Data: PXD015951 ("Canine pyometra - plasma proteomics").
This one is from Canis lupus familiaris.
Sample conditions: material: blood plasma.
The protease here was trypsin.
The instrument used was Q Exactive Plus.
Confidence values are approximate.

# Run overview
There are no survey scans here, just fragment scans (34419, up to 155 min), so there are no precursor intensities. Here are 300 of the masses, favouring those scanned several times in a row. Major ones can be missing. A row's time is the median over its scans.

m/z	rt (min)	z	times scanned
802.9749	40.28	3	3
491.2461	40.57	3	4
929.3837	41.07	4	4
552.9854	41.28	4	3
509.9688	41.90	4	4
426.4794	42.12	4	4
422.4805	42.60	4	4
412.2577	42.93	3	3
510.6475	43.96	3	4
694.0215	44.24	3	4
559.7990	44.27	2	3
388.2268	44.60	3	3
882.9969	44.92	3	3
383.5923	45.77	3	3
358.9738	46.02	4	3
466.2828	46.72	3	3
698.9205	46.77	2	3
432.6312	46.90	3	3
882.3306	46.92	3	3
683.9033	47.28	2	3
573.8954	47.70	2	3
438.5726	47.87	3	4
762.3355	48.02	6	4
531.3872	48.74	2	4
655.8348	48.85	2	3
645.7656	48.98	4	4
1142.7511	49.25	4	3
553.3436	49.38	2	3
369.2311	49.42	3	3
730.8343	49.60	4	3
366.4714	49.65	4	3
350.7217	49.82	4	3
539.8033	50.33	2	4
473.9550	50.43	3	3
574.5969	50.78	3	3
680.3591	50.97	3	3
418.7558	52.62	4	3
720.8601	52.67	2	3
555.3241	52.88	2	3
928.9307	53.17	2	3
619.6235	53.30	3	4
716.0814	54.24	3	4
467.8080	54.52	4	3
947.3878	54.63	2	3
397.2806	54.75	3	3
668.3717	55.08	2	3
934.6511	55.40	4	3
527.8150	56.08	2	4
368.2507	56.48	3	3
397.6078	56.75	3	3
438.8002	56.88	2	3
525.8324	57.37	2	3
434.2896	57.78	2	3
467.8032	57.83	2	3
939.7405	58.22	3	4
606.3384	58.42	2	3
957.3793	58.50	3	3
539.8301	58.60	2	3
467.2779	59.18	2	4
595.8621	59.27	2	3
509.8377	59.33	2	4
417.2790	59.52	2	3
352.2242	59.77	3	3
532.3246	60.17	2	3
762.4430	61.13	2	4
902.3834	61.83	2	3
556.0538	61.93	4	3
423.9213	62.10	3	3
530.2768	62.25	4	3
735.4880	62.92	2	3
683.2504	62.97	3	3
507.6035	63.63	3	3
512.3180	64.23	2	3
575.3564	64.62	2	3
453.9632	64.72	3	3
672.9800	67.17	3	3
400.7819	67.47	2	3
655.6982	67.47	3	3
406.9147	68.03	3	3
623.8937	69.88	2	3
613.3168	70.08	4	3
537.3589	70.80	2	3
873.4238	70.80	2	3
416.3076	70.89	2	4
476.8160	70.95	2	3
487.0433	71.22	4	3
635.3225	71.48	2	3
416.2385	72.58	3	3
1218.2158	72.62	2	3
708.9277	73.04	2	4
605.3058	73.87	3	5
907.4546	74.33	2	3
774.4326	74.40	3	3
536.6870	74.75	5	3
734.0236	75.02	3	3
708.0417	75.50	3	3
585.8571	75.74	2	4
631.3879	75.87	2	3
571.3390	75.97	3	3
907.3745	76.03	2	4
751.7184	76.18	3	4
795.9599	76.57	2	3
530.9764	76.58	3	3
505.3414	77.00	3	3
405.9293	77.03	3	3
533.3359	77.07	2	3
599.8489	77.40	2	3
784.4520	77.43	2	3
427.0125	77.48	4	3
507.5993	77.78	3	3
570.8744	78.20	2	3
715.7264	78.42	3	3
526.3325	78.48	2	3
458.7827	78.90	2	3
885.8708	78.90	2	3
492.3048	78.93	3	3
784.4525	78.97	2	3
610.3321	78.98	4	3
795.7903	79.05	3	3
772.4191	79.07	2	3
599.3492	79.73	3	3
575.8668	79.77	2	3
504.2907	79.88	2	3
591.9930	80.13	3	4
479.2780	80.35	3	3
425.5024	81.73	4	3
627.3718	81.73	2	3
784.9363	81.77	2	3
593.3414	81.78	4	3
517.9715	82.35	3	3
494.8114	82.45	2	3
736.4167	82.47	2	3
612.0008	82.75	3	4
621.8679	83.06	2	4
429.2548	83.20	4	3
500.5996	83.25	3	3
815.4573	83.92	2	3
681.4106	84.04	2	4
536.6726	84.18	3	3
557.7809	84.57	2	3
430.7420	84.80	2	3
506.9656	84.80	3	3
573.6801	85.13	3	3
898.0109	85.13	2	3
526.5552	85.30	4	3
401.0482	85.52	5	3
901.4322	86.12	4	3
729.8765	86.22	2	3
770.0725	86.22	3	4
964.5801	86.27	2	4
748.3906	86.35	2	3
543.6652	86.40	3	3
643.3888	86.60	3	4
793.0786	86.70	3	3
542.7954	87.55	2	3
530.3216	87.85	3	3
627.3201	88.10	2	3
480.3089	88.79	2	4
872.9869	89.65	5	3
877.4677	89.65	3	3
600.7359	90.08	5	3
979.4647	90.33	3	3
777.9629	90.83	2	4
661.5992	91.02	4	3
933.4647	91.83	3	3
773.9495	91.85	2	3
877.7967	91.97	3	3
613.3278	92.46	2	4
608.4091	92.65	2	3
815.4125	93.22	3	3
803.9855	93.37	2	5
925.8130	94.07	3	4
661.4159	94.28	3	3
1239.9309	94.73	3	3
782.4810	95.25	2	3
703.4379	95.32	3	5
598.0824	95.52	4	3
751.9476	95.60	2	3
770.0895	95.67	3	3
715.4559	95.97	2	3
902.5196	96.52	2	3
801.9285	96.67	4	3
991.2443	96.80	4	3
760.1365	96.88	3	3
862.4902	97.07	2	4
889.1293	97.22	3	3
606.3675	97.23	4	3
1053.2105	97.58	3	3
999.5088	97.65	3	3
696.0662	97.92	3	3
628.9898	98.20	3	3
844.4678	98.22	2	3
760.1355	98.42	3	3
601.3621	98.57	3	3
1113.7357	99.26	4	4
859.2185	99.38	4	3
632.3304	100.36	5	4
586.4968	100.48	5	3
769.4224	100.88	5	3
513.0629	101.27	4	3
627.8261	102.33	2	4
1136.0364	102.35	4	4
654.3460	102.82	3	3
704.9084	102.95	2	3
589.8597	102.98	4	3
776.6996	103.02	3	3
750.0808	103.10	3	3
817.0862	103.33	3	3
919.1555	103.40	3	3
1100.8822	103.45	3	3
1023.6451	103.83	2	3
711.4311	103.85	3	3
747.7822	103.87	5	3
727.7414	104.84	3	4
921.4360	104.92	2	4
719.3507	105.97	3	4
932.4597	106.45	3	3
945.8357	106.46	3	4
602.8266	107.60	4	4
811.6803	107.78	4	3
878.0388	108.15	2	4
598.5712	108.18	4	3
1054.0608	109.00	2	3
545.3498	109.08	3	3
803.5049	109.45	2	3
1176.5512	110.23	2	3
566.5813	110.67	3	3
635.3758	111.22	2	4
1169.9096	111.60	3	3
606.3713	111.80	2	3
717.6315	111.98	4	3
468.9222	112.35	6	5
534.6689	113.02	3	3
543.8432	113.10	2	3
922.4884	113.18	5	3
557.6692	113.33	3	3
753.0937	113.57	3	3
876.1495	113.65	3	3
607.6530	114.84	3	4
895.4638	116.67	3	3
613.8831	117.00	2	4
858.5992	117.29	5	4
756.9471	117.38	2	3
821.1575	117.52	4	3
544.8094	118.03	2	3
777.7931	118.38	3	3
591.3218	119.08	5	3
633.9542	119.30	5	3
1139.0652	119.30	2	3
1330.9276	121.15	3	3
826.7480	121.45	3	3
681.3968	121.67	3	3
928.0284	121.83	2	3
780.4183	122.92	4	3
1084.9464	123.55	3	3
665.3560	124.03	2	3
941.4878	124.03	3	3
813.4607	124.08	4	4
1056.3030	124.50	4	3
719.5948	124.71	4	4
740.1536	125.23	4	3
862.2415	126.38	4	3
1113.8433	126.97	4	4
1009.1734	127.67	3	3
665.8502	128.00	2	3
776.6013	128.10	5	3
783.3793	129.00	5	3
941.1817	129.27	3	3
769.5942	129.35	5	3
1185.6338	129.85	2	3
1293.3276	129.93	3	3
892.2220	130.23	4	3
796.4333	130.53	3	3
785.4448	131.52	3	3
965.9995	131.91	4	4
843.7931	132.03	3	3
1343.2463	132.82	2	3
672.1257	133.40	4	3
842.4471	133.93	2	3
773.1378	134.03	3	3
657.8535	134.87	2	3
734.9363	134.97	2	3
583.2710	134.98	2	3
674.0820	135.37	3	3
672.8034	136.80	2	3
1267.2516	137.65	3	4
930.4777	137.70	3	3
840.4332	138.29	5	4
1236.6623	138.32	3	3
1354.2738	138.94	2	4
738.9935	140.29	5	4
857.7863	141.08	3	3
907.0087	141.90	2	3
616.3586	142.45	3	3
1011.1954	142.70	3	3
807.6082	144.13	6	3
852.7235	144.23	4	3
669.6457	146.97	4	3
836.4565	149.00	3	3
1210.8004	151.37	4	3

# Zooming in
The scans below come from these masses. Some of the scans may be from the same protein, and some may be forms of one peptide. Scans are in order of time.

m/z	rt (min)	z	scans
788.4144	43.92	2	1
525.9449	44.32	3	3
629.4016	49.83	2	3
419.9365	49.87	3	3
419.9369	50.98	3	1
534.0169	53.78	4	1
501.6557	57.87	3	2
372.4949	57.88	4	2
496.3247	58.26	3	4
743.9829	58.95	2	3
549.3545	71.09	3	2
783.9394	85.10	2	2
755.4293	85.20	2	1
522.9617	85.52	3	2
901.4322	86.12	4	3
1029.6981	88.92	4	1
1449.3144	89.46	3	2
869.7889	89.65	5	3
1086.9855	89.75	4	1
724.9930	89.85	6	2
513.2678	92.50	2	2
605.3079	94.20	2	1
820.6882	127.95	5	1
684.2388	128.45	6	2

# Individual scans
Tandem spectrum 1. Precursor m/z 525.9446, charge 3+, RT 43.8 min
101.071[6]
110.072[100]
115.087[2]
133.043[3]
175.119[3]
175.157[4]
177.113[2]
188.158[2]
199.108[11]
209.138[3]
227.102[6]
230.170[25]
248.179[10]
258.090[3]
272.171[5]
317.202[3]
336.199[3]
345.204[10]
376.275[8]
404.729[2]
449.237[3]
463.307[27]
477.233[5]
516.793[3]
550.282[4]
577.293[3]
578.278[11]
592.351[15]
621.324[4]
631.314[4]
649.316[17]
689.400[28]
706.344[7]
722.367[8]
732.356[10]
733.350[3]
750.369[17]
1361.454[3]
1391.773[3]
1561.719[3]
Peaks accounted for: 376.275 [y1 +K[+229.1629]], 463.307 [y2 +S], 592.351 [y3 +E], 689.400 [y4 +P], 345.204 [y4^2], 317.202 [b1 +[+229.1629]-S], 477.233 [b2 +C[+57.0215]], 578.278 [b3 +T], 649.316 [b4 +A], 750.369 [b5 +T], 336.199 [y4-H2O^2], 404.729 [y5-H2O^2], 631.314 [b4-H2O], 732.356 [b5-H2O], 449.237 [a2], 550.282 [a3], 621.324 [a4], 722.367 [a5], 199.108 [int(PE-CO)], 227.102 [int(PE)], 110.072 [immonium H], 133.043 [immonium C(cam)], 230.170 [intact tag]
Rank 1: [+229.1629]-SC[+57.0215]TATHPESK[+229.1629]
Probability correct: 99%

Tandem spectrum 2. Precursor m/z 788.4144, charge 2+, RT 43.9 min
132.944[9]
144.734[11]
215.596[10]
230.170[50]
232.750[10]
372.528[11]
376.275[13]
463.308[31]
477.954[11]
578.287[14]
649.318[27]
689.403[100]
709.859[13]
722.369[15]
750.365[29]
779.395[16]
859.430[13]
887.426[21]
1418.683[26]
Same neutral mass as scan 1, in a different charge state and at about the same time. Shared peaks include scan 1's b4, b5, y1, y2 and y4.
Peaks accounted for: 376.275 [y1 +K[+229.1629]], 463.308 [y2 +S], 689.403 [y4 +PE], 649.318 [b4], 750.365 [b5 +T], 887.426 [b6 +H], 722.369 [a5], 859.430 [a6], 230.170 [intact tag]
Rank 1: [+229.1629]-SC[+57.0215]TATHPESK[+229.1629]
Probability correct: 99%

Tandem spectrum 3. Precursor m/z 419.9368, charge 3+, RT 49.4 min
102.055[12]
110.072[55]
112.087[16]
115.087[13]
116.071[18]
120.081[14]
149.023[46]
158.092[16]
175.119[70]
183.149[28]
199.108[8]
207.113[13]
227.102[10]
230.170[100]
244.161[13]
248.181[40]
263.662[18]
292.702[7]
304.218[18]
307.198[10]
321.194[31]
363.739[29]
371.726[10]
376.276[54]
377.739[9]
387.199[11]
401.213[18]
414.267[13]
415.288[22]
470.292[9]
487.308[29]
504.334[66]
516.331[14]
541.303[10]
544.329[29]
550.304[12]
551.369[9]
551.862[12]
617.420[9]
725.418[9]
Peaks accounted for: 376.276 [y1 +K[+229.1629]], 504.334 [y2 +Q], 617.420 [y3 +I], 415.288 [b2 +GK[+229.1629]], 544.329 [b3 +E], 321.194 [b4^2 +P], 377.739 [b5^2 +I], 487.308 [y2-NH3], 244.161 [y2-NH3^2], 263.662 [b3-H2O^2], 516.331 [a3], 102.055 [immonium E], 230.170 [intact tag]
Rank 1: GK[+229.1629]EPIQK[+229.1629]
Probability correct: 98%

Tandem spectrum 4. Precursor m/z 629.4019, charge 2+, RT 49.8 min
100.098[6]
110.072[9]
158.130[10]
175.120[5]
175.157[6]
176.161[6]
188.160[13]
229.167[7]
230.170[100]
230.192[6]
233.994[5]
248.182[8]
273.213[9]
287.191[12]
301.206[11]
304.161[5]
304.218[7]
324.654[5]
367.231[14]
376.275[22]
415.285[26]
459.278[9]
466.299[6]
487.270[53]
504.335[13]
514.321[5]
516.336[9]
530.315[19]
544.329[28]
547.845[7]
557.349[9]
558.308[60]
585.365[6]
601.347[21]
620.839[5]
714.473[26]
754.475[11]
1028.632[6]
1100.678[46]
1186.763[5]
The same neutral mass as scan 3, in a different charge state and at about the same time. Shared peaks include that scan's b2, b3, y1 and y2.
Peaks accounted for: 376.275 [y1 +K[+229.1629]], 504.335 [y2 +Q], 714.473 [y4 +PI], 415.285 [b2 +GK[+229.1629]], 544.329 [b3 +E], 754.475 [b5 +PI], 516.336 [a3], 230.170 [intact tag]
Rank 1: GK[+229.1629]EPIQK[+229.1629]
Probability correct: 90%

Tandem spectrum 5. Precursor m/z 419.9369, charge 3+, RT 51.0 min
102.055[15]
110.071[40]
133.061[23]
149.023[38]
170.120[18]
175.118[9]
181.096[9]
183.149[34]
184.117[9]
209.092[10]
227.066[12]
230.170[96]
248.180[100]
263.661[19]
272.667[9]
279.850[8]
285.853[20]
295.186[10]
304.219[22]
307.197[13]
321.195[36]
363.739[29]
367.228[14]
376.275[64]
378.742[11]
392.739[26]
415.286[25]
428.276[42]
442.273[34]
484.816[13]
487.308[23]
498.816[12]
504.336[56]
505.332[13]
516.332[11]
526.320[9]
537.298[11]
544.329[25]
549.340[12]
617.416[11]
The same precursor as scan 3, but 2 min later. The peaks in common include scan 3's b2, b3, b4^2, y1, y2 and y3.
Peaks accounted for: 376.275 [y1 +K[+229.1629]], 504.336 [y2 +Q], 617.416 [y3 +I], 415.286 [b2 +GK[+229.1629]], 544.329 [b3 +E], 272.667 [b3^2], 321.195 [b4^2 +P], 487.308 [y2-NH3], 526.320 [b3-H2O], 263.661 [b3-H2O^2], 516.332 [a3], 102.055 [immonium E], 230.170 [intact tag]
Rank 1: GK[+229.1629]EPIQK[+229.1629]
Probability correct: 98%

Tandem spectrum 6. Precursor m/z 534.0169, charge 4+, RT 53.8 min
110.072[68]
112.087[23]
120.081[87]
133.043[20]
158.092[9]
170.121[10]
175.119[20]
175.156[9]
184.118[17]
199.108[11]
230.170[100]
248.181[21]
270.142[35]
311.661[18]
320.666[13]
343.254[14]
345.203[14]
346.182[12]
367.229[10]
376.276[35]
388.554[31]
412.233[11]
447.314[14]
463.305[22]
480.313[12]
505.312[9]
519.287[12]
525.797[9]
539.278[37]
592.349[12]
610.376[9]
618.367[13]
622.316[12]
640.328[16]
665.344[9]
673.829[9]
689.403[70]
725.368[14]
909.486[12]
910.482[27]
Compared with scan 2, the neutral mass is about 557.22 Da heavier. Recurring here: that scan's y1, y2 and y4.
Peaks accounted for: 376.276 [y1 +K[+229.1629]], 463.305 [y2 +S], 592.349 [y3 +E], 689.403 [y4 +P], 345.203 [y4^2], 673.829 [y10^2], 367.229 [b1 +[+229.1629]-H], 184.118 [b1^2], 539.278 [b3 +GD], 270.142 [b3^2], 640.328 [b4 +T], 320.666 [b4^2], 910.482 [y6-NH3], 622.316 [b4-H2O], 311.661 [b4-H2O^2], 110.072 [immonium H], 120.081 [immonium F], 133.043 [immonium C(cam)], 230.170 [intact tag]
Rank 1: [+229.1629]-HGDTFSC[+57.0215]TATHPESK[+229.1629]
Probability correct: 99%

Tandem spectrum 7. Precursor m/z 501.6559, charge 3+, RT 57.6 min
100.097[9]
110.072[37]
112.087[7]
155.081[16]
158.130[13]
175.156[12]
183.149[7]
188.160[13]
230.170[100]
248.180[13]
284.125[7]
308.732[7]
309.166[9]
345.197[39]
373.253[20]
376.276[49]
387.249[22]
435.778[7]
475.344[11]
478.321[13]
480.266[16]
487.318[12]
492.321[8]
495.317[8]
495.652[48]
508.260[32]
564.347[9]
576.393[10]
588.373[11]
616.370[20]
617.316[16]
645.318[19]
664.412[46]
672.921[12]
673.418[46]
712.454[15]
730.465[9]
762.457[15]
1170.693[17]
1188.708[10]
Peaks accounted for: no ion series assigned
Rank 1: no peptide assigned

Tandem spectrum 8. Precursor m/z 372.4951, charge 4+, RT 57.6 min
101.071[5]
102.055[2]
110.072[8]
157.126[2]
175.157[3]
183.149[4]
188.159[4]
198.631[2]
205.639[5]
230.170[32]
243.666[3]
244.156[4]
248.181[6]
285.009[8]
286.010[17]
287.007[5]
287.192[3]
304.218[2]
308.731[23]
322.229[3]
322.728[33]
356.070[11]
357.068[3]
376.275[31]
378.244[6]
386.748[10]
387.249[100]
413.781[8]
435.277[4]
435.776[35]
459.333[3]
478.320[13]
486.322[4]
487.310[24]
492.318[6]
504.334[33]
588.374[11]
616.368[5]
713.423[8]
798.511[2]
Against scan 5, the neutral mass is about 229.16 Da heavier. The peaks in common include scan 5's y1 and y2. Moved by the same mass, divided by the ion's charge: scan 5's b3^2 to 387.249, b4^2 to 435.776.
Peaks accounted for: 376.275 [y1 +K[+229.1629]], 504.334 [y2 +Q], 287.192 [b1 +[+229.1629]-G], 322.728 [b2^2 +K[+229.1629]], 387.249 [b3^2 +E], 435.776 [b4^2 +P], 492.318 [b5^2 +I], 486.322 [y2-H2O], 487.310 [y2-NH3], 244.156 [y2-NH3^2], 378.244 [b3-H2O^2], 101.071 [immonium Q], 102.055 [immonium E], 230.170 [intact tag]
Rank 1: [+229.1629]-GK[+229.1629]EPIQK[+229.1629]
Probability correct: 99%

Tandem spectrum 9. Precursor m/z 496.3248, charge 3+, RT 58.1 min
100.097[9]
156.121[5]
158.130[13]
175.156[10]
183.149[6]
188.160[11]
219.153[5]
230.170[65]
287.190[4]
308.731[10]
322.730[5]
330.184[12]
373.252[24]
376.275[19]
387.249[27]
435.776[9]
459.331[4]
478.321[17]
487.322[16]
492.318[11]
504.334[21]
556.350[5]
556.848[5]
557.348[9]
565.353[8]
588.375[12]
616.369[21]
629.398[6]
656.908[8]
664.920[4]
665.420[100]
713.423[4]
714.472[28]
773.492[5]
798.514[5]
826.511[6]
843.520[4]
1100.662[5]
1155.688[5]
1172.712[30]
Same neutral mass as scan 8, in a different charge state and at about the same time. Shared peaks include scan 8's b1, b2^2, b3^2, b4^2, b5^2, y1 and y2.
Peaks accounted for: 376.275 [y1 +K[+229.1629]], 504.334 [y2 +Q], 714.472 [y4 +PI], 843.520 [y5 +E], 287.190 [b1 +[+229.1629]-G], 322.730 [b2^2 +K[+229.1629]], 773.492 [b3 +E], 387.249 [b3^2], 435.776 [b4^2 +P], 492.318 [b5^2 +I], 556.350 [b6^2 +Q], 230.170 [intact tag], 556.848 [b6^2 13C]
Rank 1: [+229.1629]-GK[+229.1629]EPIQK[+229.1629]
Probability correct: 99%

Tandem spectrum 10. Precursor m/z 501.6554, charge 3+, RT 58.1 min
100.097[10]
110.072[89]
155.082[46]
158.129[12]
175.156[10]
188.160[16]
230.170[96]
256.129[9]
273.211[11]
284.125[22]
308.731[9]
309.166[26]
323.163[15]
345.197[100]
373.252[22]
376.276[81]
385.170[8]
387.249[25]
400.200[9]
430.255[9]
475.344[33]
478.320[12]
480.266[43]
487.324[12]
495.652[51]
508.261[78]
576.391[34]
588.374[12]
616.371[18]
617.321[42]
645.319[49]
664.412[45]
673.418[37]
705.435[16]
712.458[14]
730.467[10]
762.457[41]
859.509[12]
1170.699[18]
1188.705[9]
Peaks accounted for: 376.276 [y1 +K[+229.1629]], 730.467 [y4 +P[+15.9949]IQ], 859.509 [y5 +E], 430.255 [y5^2], 387.249 [b3^2 +[+229.1629]-GK[+229.1629]E], 712.458 [y4-H2O], 495.652 [precursor-H2O^3], 230.170 [intact tag]
Rank 1: [+229.1629]-GK[+229.1629]EP[+15.9949]IQK[+229.1629]
Probability correct: 25%

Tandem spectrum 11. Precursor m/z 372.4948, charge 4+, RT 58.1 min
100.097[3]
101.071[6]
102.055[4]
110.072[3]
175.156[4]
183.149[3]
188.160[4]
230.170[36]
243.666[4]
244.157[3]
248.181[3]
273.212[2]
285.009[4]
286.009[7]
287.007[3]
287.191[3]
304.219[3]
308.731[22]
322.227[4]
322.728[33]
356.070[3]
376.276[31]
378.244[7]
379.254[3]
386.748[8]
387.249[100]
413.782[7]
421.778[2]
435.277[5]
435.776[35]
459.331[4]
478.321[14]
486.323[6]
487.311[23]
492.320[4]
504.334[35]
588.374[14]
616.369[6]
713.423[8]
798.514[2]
The same precursor as scan 8. Shared peaks include that scan's b1, b2^2, b3^2, b4^2, b5^2, y1 and y2.
Peaks accounted for: 376.276 [y1 +K[+229.1629]], 504.334 [y2 +Q], 287.191 [b1 +[+229.1629]-G], 322.728 [b2^2 +K[+229.1629]], 387.249 [b3^2 +E], 435.776 [b4^2 +P], 492.320 [b5^2 +I], 486.323 [y2-H2O], 487.311 [y2-NH3], 244.157 [y2-NH3^2], 378.244 [b3-H2O^2], 101.071 [immonium Q], 102.055 [immonium E], 230.170 [intact tag]
Rank 1: [+229.1629]-GK[+229.1629]EPIQK[+229.1629]
Probability correct: 99%

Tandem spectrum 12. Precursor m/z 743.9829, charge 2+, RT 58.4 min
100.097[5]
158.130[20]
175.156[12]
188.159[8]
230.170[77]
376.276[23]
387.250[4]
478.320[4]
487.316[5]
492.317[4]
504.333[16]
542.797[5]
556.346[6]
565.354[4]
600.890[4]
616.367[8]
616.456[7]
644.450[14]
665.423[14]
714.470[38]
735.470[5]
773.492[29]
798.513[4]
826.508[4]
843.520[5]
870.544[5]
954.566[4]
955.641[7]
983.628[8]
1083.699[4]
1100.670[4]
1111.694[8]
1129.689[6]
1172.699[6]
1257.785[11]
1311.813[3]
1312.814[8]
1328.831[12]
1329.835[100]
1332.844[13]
The same neutral mass as scan 8, in a different charge state. The peaks in common include scan 8's b5^2, y1 and y2.
Peaks accounted for: 376.276 [y1 +K[+229.1629]], 504.333 [y2 +Q], 714.470 [y4 +PI], 843.520 [y5 +E], 600.890 [y6^2 +K[+229.1629]], 644.450 [b2 +[+229.1629]-GK[+229.1629]], 773.492 [b3 +E], 870.544 [b4 +P], 983.628 [b5 +I], 492.317 [b5^2], 1111.694 [b6 +Q], 556.346 [b6^2], 616.456 [a2], 1083.699 [a6], 735.470 [precursor-NH3^2], 230.170 [intact tag]
Rank 1: [+229.1629]-GK[+229.1629]EPIQK[+229.1629]
Probability correct: 99%

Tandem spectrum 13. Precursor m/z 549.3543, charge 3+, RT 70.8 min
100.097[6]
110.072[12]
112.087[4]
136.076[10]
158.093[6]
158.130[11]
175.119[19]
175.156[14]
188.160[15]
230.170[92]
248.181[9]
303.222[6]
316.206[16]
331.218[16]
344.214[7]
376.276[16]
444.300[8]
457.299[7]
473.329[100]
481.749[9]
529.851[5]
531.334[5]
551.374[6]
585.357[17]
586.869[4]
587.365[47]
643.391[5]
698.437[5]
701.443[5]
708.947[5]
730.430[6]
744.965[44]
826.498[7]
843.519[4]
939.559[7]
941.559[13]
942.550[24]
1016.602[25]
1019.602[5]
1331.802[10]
Peaks accounted for: 376.276 [y1 +K[+229.1629]], 473.329 [y2 +P], 331.218 [b1 +[+229.1629]-T], 444.300 [b2 +L], 531.334 [b3 +S], 701.443 [b5 +GL], 529.851 [b6^2 +K[+229.1629]], 587.365 [b7^2 +D], 303.222 [a1], 230.170 [intact tag]
Rank 1: [+229.1629]-TLSGLK[+229.1629]DPK[+229.1629]
Probability correct: 99%

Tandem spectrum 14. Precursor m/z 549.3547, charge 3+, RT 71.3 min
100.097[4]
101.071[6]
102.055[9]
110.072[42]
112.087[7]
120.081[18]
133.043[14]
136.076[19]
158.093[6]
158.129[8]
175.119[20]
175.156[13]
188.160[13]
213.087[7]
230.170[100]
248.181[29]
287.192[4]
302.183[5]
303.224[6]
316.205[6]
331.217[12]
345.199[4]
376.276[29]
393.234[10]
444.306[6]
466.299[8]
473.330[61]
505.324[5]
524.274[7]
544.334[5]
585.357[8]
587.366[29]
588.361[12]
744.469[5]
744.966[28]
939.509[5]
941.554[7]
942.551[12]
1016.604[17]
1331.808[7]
Same precursor as scan 13. Shared peaks include that scan's b1, b2, b7^2, y1 and y2.
Peaks accounted for: 376.276 [y1 +K[+229.1629]], 473.330 [y2 +P], 331.217 [b1 +[+229.1629]-T], 444.306 [b2 +L], 588.361 [b4 +SG], 587.366 [b7^2 +LK[+229.1629]D], 303.224 [a1], 230.170 [intact tag]
Rank 1: [+229.1629]-TLSGLK[+229.1629]DPK[+229.1629]
Probability correct: 99%

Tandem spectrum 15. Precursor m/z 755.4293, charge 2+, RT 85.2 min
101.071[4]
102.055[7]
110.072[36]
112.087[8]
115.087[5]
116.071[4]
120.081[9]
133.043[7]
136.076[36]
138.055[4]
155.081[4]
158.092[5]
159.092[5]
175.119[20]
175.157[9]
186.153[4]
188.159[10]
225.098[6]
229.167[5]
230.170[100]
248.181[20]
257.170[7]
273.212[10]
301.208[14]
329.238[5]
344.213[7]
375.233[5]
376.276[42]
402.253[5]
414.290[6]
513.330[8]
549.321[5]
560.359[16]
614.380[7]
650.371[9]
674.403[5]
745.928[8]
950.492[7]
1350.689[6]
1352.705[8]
Peaks accounted for: 376.276 [y1 +K[+229.1629]], 560.359 [y3 +PS], 674.403 [y4 +N], 301.208 [b1 +[+229.1629]-A], 402.253 [b2 +T], 549.321 [b3 +F], 650.371 [b4 +T], 950.492 [b6 +WN], 273.212 [a1], 120.081 [immonium F], 159.092 [immonium W], 230.170 [intact tag]
Rank 1: [+229.1629]-ATFTWNPSK[+229.1629]
Probability correct: 99%

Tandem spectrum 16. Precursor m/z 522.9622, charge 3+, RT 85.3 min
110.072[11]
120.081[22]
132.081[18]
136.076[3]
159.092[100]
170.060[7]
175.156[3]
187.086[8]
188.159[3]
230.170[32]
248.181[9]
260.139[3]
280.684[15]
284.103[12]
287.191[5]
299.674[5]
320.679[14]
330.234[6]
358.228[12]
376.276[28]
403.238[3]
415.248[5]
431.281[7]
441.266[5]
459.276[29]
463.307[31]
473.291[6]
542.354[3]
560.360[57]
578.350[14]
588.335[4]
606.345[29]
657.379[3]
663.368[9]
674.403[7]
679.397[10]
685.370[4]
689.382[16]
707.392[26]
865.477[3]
Against scan 15, the neutral mass is about 57.02 Da heavier. Shared peaks include that scan's y1, y3 and y4. Moved by the same mass: that scan's b1 to 358.228 (b2 here), b2 to 459.276 (b3 here), b3 to 606.345 (b4 here), b4 to 707.392 (b5 here).
Peaks accounted for: 376.276 [y1 +K[+229.1629]], 463.307 [y2 +S], 560.360 [y3 +P], 280.684 [y3^2], 674.403 [y4 +N], 287.191 [b1 +[+229.1629]-G], 358.228 [b2 +A], 459.276 [b3 +T], 606.345 [b4 +F], 707.392 [b5 +T], 542.354 [y3-H2O], 657.379 [y4-NH3], 441.266 [b3-H2O], 588.335 [b4-H2O], 689.382 [b5-H2O], 330.234 [a2], 431.281 [a3], 578.350 [a4], 679.397 [a5], 120.081 [immonium F], 159.092 [immonium W], 230.170 [intact tag]
Rank 1: [+229.1629]-GATFTWNPSK[+229.1629]
Probability correct: 99%

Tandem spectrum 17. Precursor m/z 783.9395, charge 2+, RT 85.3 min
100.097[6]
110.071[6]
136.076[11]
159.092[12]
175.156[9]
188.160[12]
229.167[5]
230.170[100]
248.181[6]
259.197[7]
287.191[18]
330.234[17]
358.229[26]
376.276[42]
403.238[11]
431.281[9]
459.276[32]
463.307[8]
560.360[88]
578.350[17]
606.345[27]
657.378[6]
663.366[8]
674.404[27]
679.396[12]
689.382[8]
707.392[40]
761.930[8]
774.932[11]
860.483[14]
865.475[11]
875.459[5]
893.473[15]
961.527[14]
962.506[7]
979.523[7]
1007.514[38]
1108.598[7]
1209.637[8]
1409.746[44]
Same neutral mass as scan 16, in a different charge state and at about the same time. Shared peaks include that scan's b2, b3, b4, b5, y1, y2, y3 and y4.
Peaks accounted for: 376.276 [y1 +K[+229.1629]], 463.307 [y2 +S], 560.360 [y3 +P], 674.404 [y4 +N], 860.483 [y5 +W], 961.527 [y6 +T], 1108.598 [y7 +F], 1209.637 [y8 +T], 287.191 [b1 +[+229.1629]-G], 358.229 [b2 +A], 459.276 [b3 +T], 606.345 [b4 +F], 707.392 [b5 +T], 893.473 [b6 +W], 1007.514 [b7 +N], 657.378 [y4-NH3], 689.382 [b5-H2O], 875.459 [b6-H2O], 259.197 [a1], 330.234 [a2], 431.281 [a3], 578.350 [a4], 679.396 [a5], 865.475 [a6], 979.523 [a7], 774.932 [precursor-H2O^2], 159.092 [immonium W], 230.170 [intact tag]
Rank 1: [+229.1629]-GATFTWNPSK[+229.1629]
Probability correct: 99%

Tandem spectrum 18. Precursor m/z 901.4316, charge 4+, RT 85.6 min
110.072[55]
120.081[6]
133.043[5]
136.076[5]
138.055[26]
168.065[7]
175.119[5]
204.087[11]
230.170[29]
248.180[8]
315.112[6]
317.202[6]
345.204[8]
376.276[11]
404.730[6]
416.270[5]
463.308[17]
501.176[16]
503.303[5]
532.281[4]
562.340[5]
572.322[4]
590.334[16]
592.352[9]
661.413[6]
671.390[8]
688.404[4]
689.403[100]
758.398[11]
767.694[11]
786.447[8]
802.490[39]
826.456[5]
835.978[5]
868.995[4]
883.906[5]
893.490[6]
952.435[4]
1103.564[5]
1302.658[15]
Compared with scan 6, this peptide measures about 1469.66 Da heavier. Recurring here: scan 6's y1, y2, y3 and y4^2.
Peaks accounted for: 376.276 [y1 +K[+229.1629]], 463.308 [y2 +S], 592.352 [y3 +E], 345.204 [y4^2 +P], 826.456 [y5 +H], 883.906 [y14^2], 952.435 [y15^2 +H], 767.694 [y18^3 +PWN], 317.202 [b1 +[+229.1629]-S], 416.270 [b2 +V], 503.303 [b3 +S], 590.334 [b4 +S], 689.403 [b5 +V], 802.490 [b6 +L], 1302.658 [b11], 404.730 [y5-H2O^2], 572.322 [b4-H2O], 671.390 [b5-H2O], 562.340 [a4], 315.112 [int(PGC[+57.0215])], 501.176 [int(PGC[+57.0215]AD)], 110.072 [immonium H], 120.081 [immonium F], 133.043 [immonium C(cam)], 230.170 [intact tag]
Rank 1: [+229.1629]-SVSSVLPGC[+57.0215]ADPWNHGDTFSC[+57.0215]TATHPESK[+229.1629]
Probability correct: 99%

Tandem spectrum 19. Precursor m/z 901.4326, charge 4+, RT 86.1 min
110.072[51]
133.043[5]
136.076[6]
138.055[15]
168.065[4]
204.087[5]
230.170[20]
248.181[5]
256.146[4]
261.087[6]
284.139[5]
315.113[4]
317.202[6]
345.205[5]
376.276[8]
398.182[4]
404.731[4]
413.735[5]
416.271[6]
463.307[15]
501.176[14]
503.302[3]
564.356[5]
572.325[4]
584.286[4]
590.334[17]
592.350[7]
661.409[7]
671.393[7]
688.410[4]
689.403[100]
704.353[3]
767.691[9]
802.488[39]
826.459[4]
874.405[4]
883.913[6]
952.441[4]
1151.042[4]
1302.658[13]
Same precursor as scan 18. Recurring here: scan 18's y1, y2, y3, y4^2, y5, y14^2, y15^2 and y18^3.
Peaks accounted for: 376.276 [y1 +K[+229.1629]], 463.307 [y2 +S], 592.350 [y3 +E], 345.205 [y4^2 +P], 826.459 [y5 +H], 413.735 [y5^2], 883.913 [y14^2], 952.441 [y15^2 +H], 767.691 [y18^3 +PWN], 317.202 [b1 +[+229.1629]-S], 416.271 [b2 +V], 503.302 [b3 +S], 590.334 [b4 +S], 689.403 [b5 +V], 802.488 [b6 +L], 1302.658 [b11], 404.731 [y5-H2O^2], 572.325 [b4-H2O], 671.393 [b5-H2O], 661.409 [a5], 256.146 [int(PW-CO)], 284.139 [int(PW)], 315.113 [int(PGC[+57.0215])], 398.182 [int(PWN)], 501.176 [int(PGC[+57.0215]AD)], 110.072 [immonium H], 133.043 [immonium C(cam)], 230.170 [intact tag]
Rank 1: [+229.1629]-SVSSVLPGC[+57.0215]ADPWNHGDTFSC[+57.0215]TATHPESK[+229.1629]
Probability correct: 99%

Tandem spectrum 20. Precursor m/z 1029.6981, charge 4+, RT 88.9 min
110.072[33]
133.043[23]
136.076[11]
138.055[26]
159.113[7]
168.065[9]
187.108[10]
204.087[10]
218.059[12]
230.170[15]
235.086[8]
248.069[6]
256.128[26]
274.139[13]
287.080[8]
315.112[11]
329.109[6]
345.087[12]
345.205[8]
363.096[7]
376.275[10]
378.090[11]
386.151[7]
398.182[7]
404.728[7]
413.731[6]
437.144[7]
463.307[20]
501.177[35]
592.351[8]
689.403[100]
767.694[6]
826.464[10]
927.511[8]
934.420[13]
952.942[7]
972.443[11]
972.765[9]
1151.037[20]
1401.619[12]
Against scan 19, the neutral mass is about 513.06 Da heavier. The peaks in common include scan 19's y1, y2, y3, y4^2, y5, y5^2 and y18^3.
Peaks accounted for: 376.275 [y1 +K[+229.1629]], 463.307 [y2 +S], 592.351 [y3 +E], 689.403 [y4 +P], 345.205 [y4^2], 826.464 [y5 +H], 413.731 [y5^2], 927.511 [y6 +T], 1151.037 [y18^2], 767.694 [y18^3], 934.420 [y23^3], 363.096 [b3 +DSC[+57.0215]], 404.728 [y5-H2O^2], 345.087 [b3-H2O], 159.113 [int(SV-CO)], 187.108 [int(SV)], 218.059 [int(C[+57.0215]G)], 248.069 [int(SC[+57.0215])], 256.128 [int(SVS-H2O)], 274.139 [int(SVS)], 315.112 [int(PGC[+57.0215])], 378.090 [int(C[+57.0215]GC[+57.0215])], 386.151 [int(PGC[+57.0215]A)], 398.182 [int(PWN)], 501.177 [int(PGC[+57.0215]AD)], 110.072 [immonium H], 133.043 [immonium C(cam)], 136.076 [immonium Y], 230.170 [intact tag]
Rank 1: DSC[+57.0215]GC[+57.0215]YSVSSVLPGC[+57.0215]ADPWNHGDTFSC[+57.0215]TATHPESK[+229.1629]
Probability correct: 90%

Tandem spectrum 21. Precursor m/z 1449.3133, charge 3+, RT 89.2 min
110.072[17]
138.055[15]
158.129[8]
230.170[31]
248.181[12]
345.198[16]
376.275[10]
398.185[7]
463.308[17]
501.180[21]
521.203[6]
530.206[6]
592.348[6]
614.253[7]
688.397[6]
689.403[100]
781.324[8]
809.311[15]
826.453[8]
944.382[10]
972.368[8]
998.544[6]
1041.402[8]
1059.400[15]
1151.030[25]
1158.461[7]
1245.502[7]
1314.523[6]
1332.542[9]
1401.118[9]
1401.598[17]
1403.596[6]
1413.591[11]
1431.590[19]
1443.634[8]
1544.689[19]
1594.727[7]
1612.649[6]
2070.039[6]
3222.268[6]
Peaks accounted for: 376.275 [y1 +K[+229.1629]], 463.308 [y2 +S], 592.348 [y3 +E], 689.403 [y4 +P], 826.453 [y5 +H], 998.544 [y7 +AT], 1151.030 [y18^2], 1401.118 [y23^2], 345.198 [b1 +[+229.1629]-D], 809.311 [b5], 972.368 [b6 +Y], 1059.400 [b7 +S], 1158.461 [b8 +V], 1245.502 [b9 +S], 1332.542 [b10 +S], 1431.590 [b11 +V], 1544.689 [b12 +L], 1041.402 [b7-H2O], 1314.523 [b10-H2O], 1413.591 [b11-H2O], 944.382 [a6], 110.072 [immonium H], 230.170 [intact tag]
Rank 1: [+229.1629]-DSC[+57.0215]GC[+57.0215]YSVSSVLPGC[+57.0215]ADPWNHGDTFSC[+57.0215]TATHPESK[+229.1629] with an M+1 precursor
Probability correct: 90%

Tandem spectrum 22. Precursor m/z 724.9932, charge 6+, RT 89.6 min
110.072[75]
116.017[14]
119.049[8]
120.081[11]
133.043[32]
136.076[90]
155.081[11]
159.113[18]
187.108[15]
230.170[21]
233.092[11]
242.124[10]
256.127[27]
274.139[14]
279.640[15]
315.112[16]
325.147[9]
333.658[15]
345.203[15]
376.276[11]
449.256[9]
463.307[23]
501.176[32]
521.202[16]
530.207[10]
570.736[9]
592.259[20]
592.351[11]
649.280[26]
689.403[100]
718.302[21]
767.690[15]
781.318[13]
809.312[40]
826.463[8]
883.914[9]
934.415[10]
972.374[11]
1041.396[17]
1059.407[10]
Relative to scan 20, this peptide measures about 229.15 Da heavier. The peaks in common include scan 20's y1, y2, y3, y4, y5, y18^3 and y23^3. Shifted by that mass: that scan's b3 to 592.259.
Peaks accounted for: 376.276 [y1 +K[+229.1629]], 463.307 [y2 +S], 592.351 [y3 +E], 689.403 [y4 +P], 826.463 [y5 +H], 883.914 [y14^2], 767.690 [y18^3], 934.415 [y23^3], 592.259 [b3 +[+229.1629]-DSC[+57.0215]], 649.280 [b4 +G], 809.312 [b5 +C[+57.0215]], 972.374 [b6 +Y], 1059.407 [b7 +S], 1041.396 [b7-H2O], 781.318 [a5], 155.081 [int(PG)], 159.113 [int(SV-CO)], 187.108 [int(SV)], 256.127 [int(SVS-H2O)], 274.139 [int(SVS)], 315.112 [int(PGC[+57.0215])], 501.176 [int(PGC[+57.0215]AD)], 110.072 [immonium H], 120.081 [immonium F], 133.043 [immonium C(cam)], 136.076 [immonium Y], 230.170 [intact tag]
Rank 1: [+229.1629]-DSC[+57.0215]GC[+57.0215]YSVSSVLPGC[+57.0215]ADPWNHGDTFSC[+57.0215]TATHPESK[+229.1629]
Probability correct: 90%

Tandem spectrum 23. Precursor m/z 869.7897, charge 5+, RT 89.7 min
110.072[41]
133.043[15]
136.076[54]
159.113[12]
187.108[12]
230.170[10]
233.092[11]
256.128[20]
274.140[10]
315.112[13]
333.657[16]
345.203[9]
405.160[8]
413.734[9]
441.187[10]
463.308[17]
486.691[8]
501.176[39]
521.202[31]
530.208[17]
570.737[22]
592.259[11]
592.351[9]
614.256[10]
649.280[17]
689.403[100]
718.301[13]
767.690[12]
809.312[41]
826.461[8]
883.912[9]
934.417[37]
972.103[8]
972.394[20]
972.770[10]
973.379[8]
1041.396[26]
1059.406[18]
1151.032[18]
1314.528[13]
The same neutral mass as scan 22, at another charge and at about the same time. The peaks in common include that scan's b7, y2, y3, y4, y5, y14^2, y18^3 and y23^3.
Peaks accounted for: 463.308 [y2 +SK[+229.1629]], 592.351 [y3 +E], 689.403 [y4 +P], 826.461 [y5 +H], 413.734 [y5^2], 883.912 [y14^2], 1151.032 [y18^2], 767.690 [y18^3], 934.417 [y23^3], 972.103 [y24^3 +L], 592.259 [b3 +[+229.1629]-DSC[+57.0215]], 649.280 [b4 +G], 809.312 [b5 +C[+57.0215]], 1059.406 [b7 +YS], 1041.396 [b7-H2O], 1314.528 [b10-H2O], 159.113 [int(SV-CO)], 187.108 [int(SV)], 256.128 [int(SVS-H2O)], 274.140 [int(SVS)], 315.112 [int(PGC[+57.0215])], 501.176 [int(PGC[+57.0215]AD)], 110.072 [immonium H], 133.043 [immonium C(cam)], 136.076 [immonium Y], 230.170 [intact tag]
Rank 1: [+229.1629]-DSC[+57.0215]GC[+57.0215]YSVSSVLPGC[+57.0215]ADPWNHGDTFSC[+57.0215]TATHPESK[+229.1629]
Probability correct: 90%

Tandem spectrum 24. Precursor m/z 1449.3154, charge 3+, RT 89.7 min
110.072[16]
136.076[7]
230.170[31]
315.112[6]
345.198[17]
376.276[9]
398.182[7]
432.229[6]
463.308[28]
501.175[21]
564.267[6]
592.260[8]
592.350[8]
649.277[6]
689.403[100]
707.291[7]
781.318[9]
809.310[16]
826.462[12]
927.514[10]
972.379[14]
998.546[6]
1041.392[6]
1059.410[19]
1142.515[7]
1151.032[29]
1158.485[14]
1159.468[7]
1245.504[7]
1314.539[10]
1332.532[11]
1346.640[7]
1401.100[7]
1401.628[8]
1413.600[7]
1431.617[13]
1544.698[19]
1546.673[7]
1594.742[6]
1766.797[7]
Peaks accounted for: 376.276 [y1 +K[+229.1629]], 463.308 [y2 +S], 592.350 [y3 +E], 689.403 [y4 +P], 826.462 [y5 +H], 927.514 [y6 +T], 998.546 [y7 +A], 1346.640 [y10 +SC[+57.0215]T], 1594.742 [y12 +TF], 1766.797 [y14 +GD], 1151.032 [y18^2], 1401.100 [y23^2], 345.198 [b1 +[+229.1629]-D], 432.229 [b2 +S], 592.260 [b3 +C[+57.0215]], 649.277 [b4 +G], 809.310 [b5 +C[+57.0215]], 972.379 [b6 +Y], 1059.410 [b7 +S], 1158.485 [b8 +V], 1245.504 [b9 +S], 1332.532 [b10 +S], 1431.617 [b11 +V], 1544.698 [b12 +L], 1142.515 [y18-NH3^2], 1041.392 [b7-H2O], 1314.539 [b10-H2O], 1413.600 [b11-H2O], 564.267 [a3], 781.318 [a5], 315.112 [int(PGC[+57.0215])], 398.182 [int(PWN)], 501.175 [int(PGC[+57.0215]AD)], 707.291 [int(PWNHGD)], 110.072 [immonium H], 136.076 [immonium Y], 230.170 [intact tag]
Rank 1: [+229.1629]-DSC[+57.0215]GC[+57.0215]YSVSSVLPGC[+57.0215]ADPWNHGDTFSC[+57.0215]TATHPESK[+229.1629] with an M+1 precursor
Probability correct: 99%

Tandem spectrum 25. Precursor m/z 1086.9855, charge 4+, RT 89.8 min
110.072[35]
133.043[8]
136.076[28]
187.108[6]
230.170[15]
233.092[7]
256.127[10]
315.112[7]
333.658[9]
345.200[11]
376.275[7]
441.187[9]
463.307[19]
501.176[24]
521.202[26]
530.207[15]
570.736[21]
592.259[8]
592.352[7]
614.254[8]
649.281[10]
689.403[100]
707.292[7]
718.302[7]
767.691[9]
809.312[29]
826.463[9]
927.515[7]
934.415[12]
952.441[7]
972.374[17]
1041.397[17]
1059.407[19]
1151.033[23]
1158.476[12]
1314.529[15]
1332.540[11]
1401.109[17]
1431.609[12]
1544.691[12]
The same neutral mass as scan 23, in a different charge state and at about the same time. The peaks in common include scan 23's b7, y2, y3, y4, y5, y18^2, y18^3 and y23^3.
Peaks accounted for: 376.275 [y1 +K[+229.1629]], 463.307 [y2 +S], 592.352 [y3 +E], 689.403 [y4 +P], 826.463 [y5 +H], 927.515 [y6 +T], 952.441 [y15^2], 1151.033 [y18^2 +PWN], 767.691 [y18^3], 1401.109 [y23^2], 934.415 [y23^3], 345.200 [b1 +[+229.1629]-D], 592.259 [b3 +SC[+57.0215]], 649.281 [b4 +G], 809.312 [b5 +C[+57.0215]], 972.374 [b6 +Y], 1059.407 [b7 +S], 1158.476 [b8 +V], 1332.540 [b10 +SS], 1431.609 [b11 +V], 1544.691 [b12 +L], 1041.397 [b7-H2O], 1314.529 [b10-H2O], 187.108 [int(SV)], 315.112 [int(PGC[+57.0215])], 501.176 [int(PGC[+57.0215]AD)], 707.292 [int(PWNHGD)], 110.072 [immonium H], 133.043 [immonium C(cam)], 136.076 [immonium Y], 230.170 [intact tag]
Rank 1: [+229.1629]-DSC[+57.0215]GC[+57.0215]YSVSSVLPGC[+57.0215]ADPWNHGDTFSC[+57.0215]TATHPESK[+229.1629]
Probability correct: 99%

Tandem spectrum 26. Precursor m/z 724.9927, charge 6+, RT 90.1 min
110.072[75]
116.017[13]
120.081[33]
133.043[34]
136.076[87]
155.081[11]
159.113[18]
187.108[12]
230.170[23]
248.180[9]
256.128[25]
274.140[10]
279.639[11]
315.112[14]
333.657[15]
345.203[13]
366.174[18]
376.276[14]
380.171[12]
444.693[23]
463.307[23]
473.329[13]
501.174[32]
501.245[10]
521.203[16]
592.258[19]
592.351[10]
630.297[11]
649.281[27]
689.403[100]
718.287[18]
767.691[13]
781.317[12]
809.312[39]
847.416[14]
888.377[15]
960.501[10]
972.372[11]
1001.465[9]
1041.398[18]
Same neutral mass as scan 25, in a different charge state and at about the same time. Shared peaks include scan 25's b4, b5, b6, y1, y2, y3, y4 and y18^3.
Peaks accounted for: 376.276 [y1 +K[+229.1629]], 463.307 [y2 +S], 592.351 [y3 +E], 689.403 [y4 +P], 767.691 [y18^3], 592.258 [b3 +[+229.1629]-DSC[+57.0215]], 649.281 [b4 +G], 809.312 [b5 +C[+57.0215]], 972.372 [b6 +Y], 1041.398 [b7-H2O], 781.317 [a5], 155.081 [int(PG)], 159.113 [int(SV-CO)], 187.108 [int(SV)], 256.128 [int(SVS-H2O)], 274.140 [int(SVS)], 315.112 [int(PGC[+57.0215])], 501.174 [int(PGC[+57.0215]AD)], 110.072 [immonium H], 120.081 [immonium F], 133.043 [immonium C(cam)], 136.076 [immonium Y], 230.170 [intact tag]
Rank 1: [+229.1629]-DSC[+57.0215]GC[+57.0215]YSVSSVLPGC[+57.0215]ADPWNHGDTFSC[+57.0215]TATHPESK[+229.1629]
Probability correct: 90%

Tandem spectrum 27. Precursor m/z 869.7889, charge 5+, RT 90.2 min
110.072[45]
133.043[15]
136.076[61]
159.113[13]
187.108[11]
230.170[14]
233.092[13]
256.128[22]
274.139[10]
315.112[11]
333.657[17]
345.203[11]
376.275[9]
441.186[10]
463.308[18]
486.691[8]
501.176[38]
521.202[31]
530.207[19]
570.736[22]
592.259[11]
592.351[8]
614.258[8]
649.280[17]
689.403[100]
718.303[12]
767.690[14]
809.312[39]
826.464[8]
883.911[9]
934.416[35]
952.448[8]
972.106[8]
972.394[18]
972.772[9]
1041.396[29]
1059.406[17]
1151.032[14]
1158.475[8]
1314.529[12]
The same precursor as scan 23. The peaks in common include scan 23's y3, y4, y5, y14^2, y18^2, y18^3, y23^3 and y24^3.
Peaks accounted for: 376.275 [y1 +K[+229.1629]], 463.308 [y2 +S], 592.351 [y3 +E], 689.403 [y4 +P], 826.464 [y5 +H], 883.911 [y14^2], 952.448 [y15^2 +H], 1151.032 [y18^2 +PWN], 767.690 [y18^3], 934.416 [y23^3], 972.106 [y24^3 +L], 592.259 [b3 +[+229.1629]-DSC[+57.0215]], 649.280 [b4 +G], 809.312 [b5 +C[+57.0215]], 1059.406 [b7 +YS], 1158.475 [b8 +V], 1041.396 [b7-H2O], 1314.529 [b10-H2O], 159.113 [int(SV-CO)], 187.108 [int(SV)], 256.128 [int(SVS-H2O)], 274.139 [int(SVS)], 315.112 [int(PGC[+57.0215])], 501.176 [int(PGC[+57.0215]AD)], 110.072 [immonium H], 133.043 [immonium C(cam)], 136.076 [immonium Y], 230.170 [intact tag]
Rank 1: [+229.1629]-DSC[+57.0215]GC[+57.0215]YSVSSVLPGC[+57.0215]ADPWNHGDTFSC[+57.0215]TATHPESK[+229.1629]
Probability correct: 99%

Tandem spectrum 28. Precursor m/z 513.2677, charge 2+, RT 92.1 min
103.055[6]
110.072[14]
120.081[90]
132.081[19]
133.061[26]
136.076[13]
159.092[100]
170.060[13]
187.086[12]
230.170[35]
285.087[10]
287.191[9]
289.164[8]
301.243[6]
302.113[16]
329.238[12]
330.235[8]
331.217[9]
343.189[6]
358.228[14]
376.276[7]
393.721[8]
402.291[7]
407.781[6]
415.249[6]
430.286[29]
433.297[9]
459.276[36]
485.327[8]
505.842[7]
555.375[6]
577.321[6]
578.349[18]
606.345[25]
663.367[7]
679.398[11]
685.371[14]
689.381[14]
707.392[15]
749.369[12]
Against scan 17, the neutral mass is about 541.34 Da lighter. Recurring here: scan 17's b1, b2, b3, b4 and b5. Shifted by that mass: that scan's y4 to 133.061 (y1 here).
Peaks accounted for: 133.061 [y1 +N], 287.191 [b1 +[+229.1629]-G], 358.228 [b2 +A], 459.276 [b3 +T], 606.345 [b4 +F], 707.392 [b5 +T], 302.113 [y2-NH3], 689.381 [b5-H2O], 330.235 [a2], 578.349 [a4], 679.398 [a5], 120.081 [immonium F], 159.092 [immonium W], 230.170 [intact tag]
Rank 1: [+229.1629]-GATFTWN
Probability correct: 99%

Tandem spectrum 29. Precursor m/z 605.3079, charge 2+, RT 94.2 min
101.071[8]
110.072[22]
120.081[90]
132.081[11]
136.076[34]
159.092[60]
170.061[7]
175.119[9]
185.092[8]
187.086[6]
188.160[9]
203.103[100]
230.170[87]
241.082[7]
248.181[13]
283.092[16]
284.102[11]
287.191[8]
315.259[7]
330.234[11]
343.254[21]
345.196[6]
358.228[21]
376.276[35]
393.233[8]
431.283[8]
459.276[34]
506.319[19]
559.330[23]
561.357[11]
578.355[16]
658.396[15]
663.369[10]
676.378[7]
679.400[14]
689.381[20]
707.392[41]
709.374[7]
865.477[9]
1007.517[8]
Compared with scan 28, this peptide measures about 184.08 Da heavier. Recurring here: scan 28's b1, b2, b3 and b5.
Peaks accounted for: 203.103 [y2 +PS], 287.191 [b1 +[+229.1629]-G], 358.228 [b2 +A], 459.276 [b3 +T], 707.392 [b5 +FT], 1007.517 [b7 +WN], 185.092 [y2-H2O], 689.381 [b5-H2O], 330.234 [a2], 431.283 [a3], 679.400 [a5], 120.081 [immonium F], 159.092 [immonium W], 230.170 [intact tag]
Rank 1: [+229.1629]-GATFTWNPS
Probability correct: 98%

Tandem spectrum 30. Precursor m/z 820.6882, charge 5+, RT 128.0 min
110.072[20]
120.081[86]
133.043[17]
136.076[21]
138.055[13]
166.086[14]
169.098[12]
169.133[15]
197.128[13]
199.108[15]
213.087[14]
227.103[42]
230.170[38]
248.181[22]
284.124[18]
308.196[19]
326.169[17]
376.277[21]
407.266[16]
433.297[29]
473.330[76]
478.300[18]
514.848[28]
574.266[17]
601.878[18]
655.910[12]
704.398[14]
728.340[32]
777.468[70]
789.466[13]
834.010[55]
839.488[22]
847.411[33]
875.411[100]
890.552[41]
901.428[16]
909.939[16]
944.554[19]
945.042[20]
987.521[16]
Peaks accounted for: 376.277 [y1 +K[+229.1629]], 473.330 [y2 +P], 601.878 [y7^2], 839.488 [y11^2], 514.848 [b5^2], 777.468 [b10^2], 834.010 [b11^2 +L], 890.552 [b12^2 +L], 133.043 [immonium C(cam)], 230.170 [intact tag]
Rank 1: [+229.1629]-LSLQK[+229.1629]PALEDLLLGSNASLTC[+57.0215]TLSGLK[+229.1629]DPK[+229.1629]
Probability correct: 90%

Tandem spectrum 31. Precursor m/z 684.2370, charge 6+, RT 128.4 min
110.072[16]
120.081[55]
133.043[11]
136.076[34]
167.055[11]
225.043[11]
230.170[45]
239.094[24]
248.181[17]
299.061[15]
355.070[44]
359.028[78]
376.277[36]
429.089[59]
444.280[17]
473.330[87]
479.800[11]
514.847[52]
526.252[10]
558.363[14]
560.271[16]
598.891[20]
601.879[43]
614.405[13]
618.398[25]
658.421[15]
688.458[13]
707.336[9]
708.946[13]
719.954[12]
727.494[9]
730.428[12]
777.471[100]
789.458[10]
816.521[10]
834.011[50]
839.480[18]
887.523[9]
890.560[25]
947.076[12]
Peaks accounted for: 376.277 [y1 +K[+229.1629]], 473.330 [y2 +P], 558.363 [y6^2], 601.879 [y7^2 +S], 658.421 [y8^2 +L], 708.946 [y9^2 +T], 839.480 [y11^2 +TC[+57.0215]], 514.847 [b5^2], 598.891 [b7^2 +PA], 719.954 [b9^2 +LE], 777.471 [b10^2 +D], 834.011 [b11^2 +L], 890.560 [b12^2 +L], 887.523 [y12-NH3^2], 526.252 [int(PALED)], 133.043 [immonium C(cam)], 230.170 [intact tag]
Rank 1: [+229.1629]-LSLQK[+229.1629]PALEDLLLGSNASLTC[+57.0215]TLSGLK[+229.1629]DPK[+229.1629] with an M+1 precursor
Probability correct: 55%
Alternative assignments: [+229.1629]-LSLQK[+229.1629]PALEDLLLGSN[+0.9840]ASLTC[+57.0215]TLSGLK[+229.1629]DPK[+229.1629] 35%

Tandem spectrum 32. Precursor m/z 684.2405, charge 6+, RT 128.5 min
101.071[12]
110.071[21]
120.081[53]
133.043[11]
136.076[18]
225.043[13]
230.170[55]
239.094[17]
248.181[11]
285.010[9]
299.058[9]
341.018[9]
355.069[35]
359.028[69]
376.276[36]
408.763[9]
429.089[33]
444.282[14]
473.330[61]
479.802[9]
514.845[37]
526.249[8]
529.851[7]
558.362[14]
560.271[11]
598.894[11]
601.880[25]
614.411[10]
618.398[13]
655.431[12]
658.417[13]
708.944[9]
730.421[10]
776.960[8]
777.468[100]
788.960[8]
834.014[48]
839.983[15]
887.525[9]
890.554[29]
Peaks accounted for: 376.276 [y1 +K[+229.1629]], 473.330 [y2 +P], 529.851 [y5^2 +LK[+229.1629]D], 558.362 [y6^2 +G], 601.880 [y7^2 +S], 658.417 [y8^2 +L], 708.944 [y9^2 +T], 788.960 [y10^2 +C[+57.0215]], 514.845 [b5^2], 598.894 [b7^2 +PA], 655.431 [b8^2 +L], 777.468 [b10^2 +ED], 834.014 [b11^2 +L], 890.554 [b12^2 +L], 887.525 [y12-NH3^2], 526.249 [int(PALED)], 101.071 [immonium Q], 133.043 [immonium C(cam)], 230.170 [intact tag]
Rank 1: [+229.1629]-LSLQK[+229.1629]PALEDLLLGSNASLTC[+57.0215]TLSGLK[+229.1629]DPK[+229.1629] with an M+1 precursor
Probability correct: 85%

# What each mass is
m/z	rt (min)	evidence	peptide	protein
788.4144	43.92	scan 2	[+229.1629]-SC[+57.0215]TATHPESK[+229.1629]	Ig-like domain-containing protein (A0A8C0Q611)
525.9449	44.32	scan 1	[+229.1629]-SC[+57.0215]TATHPESK[+229.1629]	Ig-like domain-containing protein (A0A8C0Q611)
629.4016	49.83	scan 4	GK[+229.1629]EPIQK[+229.1629]	Ig-like domain-containing protein (A0A8C0Q611)
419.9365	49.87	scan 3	GK[+229.1629]EPIQK[+229.1629]	Ig-like domain-containing protein (A0A8C0Q611)
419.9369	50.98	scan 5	GK[+229.1629]EPIQK[+229.1629]	Ig-like domain-containing protein (A0A8C0Q611)
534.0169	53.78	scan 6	[+229.1629]-HGDTFSC[+57.0215]TATHPESK[+229.1629]	Ig-like domain-containing protein (A0A8C0Q611)
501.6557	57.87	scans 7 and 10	[+229.1629]-GK[+229.1629]EP[+15.9949]IQK[+229.1629] (only a guess)	Ig-like domain-containing protein (A0A8C0Q611), if the peptide is right
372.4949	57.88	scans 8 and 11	[+229.1629]-GK[+229.1629]EPIQK[+229.1629]	Ig-like domain-containing protein (A0A8C0Q611)
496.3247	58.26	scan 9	[+229.1629]-GK[+229.1629]EPIQK[+229.1629]	Ig-like domain-containing protein (A0A8C0Q611)
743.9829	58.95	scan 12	[+229.1629]-GK[+229.1629]EPIQK[+229.1629]	Ig-like domain-containing protein (A0A8C0Q611)
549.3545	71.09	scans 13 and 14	[+229.1629]-TLSGLK[+229.1629]DPK[+229.1629]	Ig-like domain-containing protein (A0A8C0Q611)
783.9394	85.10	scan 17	[+229.1629]-GATFTWNPSK[+229.1629]	Ig-like domain-containing protein (A0A8C0Q611)
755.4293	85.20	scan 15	[+229.1629]-ATFTWNPSK[+229.1629]	Ig-like domain-containing protein (A0A8C0Q611)
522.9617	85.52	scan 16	[+229.1629]-GATFTWNPSK[+229.1629]	Ig-like domain-containing protein (A0A8C0Q611)
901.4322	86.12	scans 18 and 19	[+229.1629]-SVSSVLPGC[+57.0215]ADPWNHGDTFSC[+57.0215]TATHPESK[+229.1629]	Ig-like domain-containing protein (A0A8C0Q611)
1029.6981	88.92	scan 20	DSC[+57.0215]GC[+57.0215]YSVSSVLPGC[+57.0215]ADPWNHGDTFSC[+57.0215]TATHPESK[+229.1629]	Ig-like domain-containing protein (A0A8C0Q611)
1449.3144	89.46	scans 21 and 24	[+229.1629]-DSC[+57.0215]GC[+57.0215]YSVSSVLPGC[+57.0215]ADPWNHGDTFSC[+57.0215]TATHPESK[+229.1629] with an M+1 precursor	Ig-like domain-containing protein (A0A8C0Q611)
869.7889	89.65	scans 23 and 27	[+229.1629]-DSC[+57.0215]GC[+57.0215]YSVSSVLPGC[+57.0215]ADPWNHGDTFSC[+57.0215]TATHPESK[+229.1629]	Ig-like domain-containing protein (A0A8C0Q611)
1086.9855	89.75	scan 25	[+229.1629]-DSC[+57.0215]GC[+57.0215]YSVSSVLPGC[+57.0215]ADPWNHGDTFSC[+57.0215]TATHPESK[+229.1629]	Ig-like domain-containing protein (A0A8C0Q611)
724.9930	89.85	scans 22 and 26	[+229.1629]-DSC[+57.0215]GC[+57.0215]YSVSSVLPGC[+57.0215]ADPWNHGDTFSC[+57.0215]TATHPESK[+229.1629]	Ig-like domain-containing protein (A0A8C0Q611)
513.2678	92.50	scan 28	[+229.1629]-GATFTWN	Ig-like domain-containing protein (A0A8C0Q611)
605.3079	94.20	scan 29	[+229.1629]-GATFTWNPS	Ig-like domain-containing protein (A0A8C0Q611)
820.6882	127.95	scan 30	[+229.1629]-LSLQK[+229.1629]PALEDLLLGSNASLTC[+57.0215]TLSGLK[+229.1629]DPK[+229.1629]	Ig-like domain-containing protein (A0A8C0Q611)
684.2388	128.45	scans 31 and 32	[+229.1629]-LSLQK[+229.1629]PALEDLLLGSNASLTC[+57.0215]TLSGLK[+229.1629]DPK[+229.1629] with an M+1 precursor	Ig-like domain-containing protein (A0A8C0Q611)

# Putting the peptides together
- Scans 1, 2, 3, 4, 5, 6, 8, 9, 11, 12, 13, 14, 15, 16, 17, 18, 19, 20, 21, 22, 23, 24, 25, 26, 27, 28, 29, 30, 31 and 32: 11 peptides of Ig-like domain-containing protein (A0A8C0Q611). These scans cover residues 227-273 and 278-312 of its 452 residues. Scan 10 may belong here too.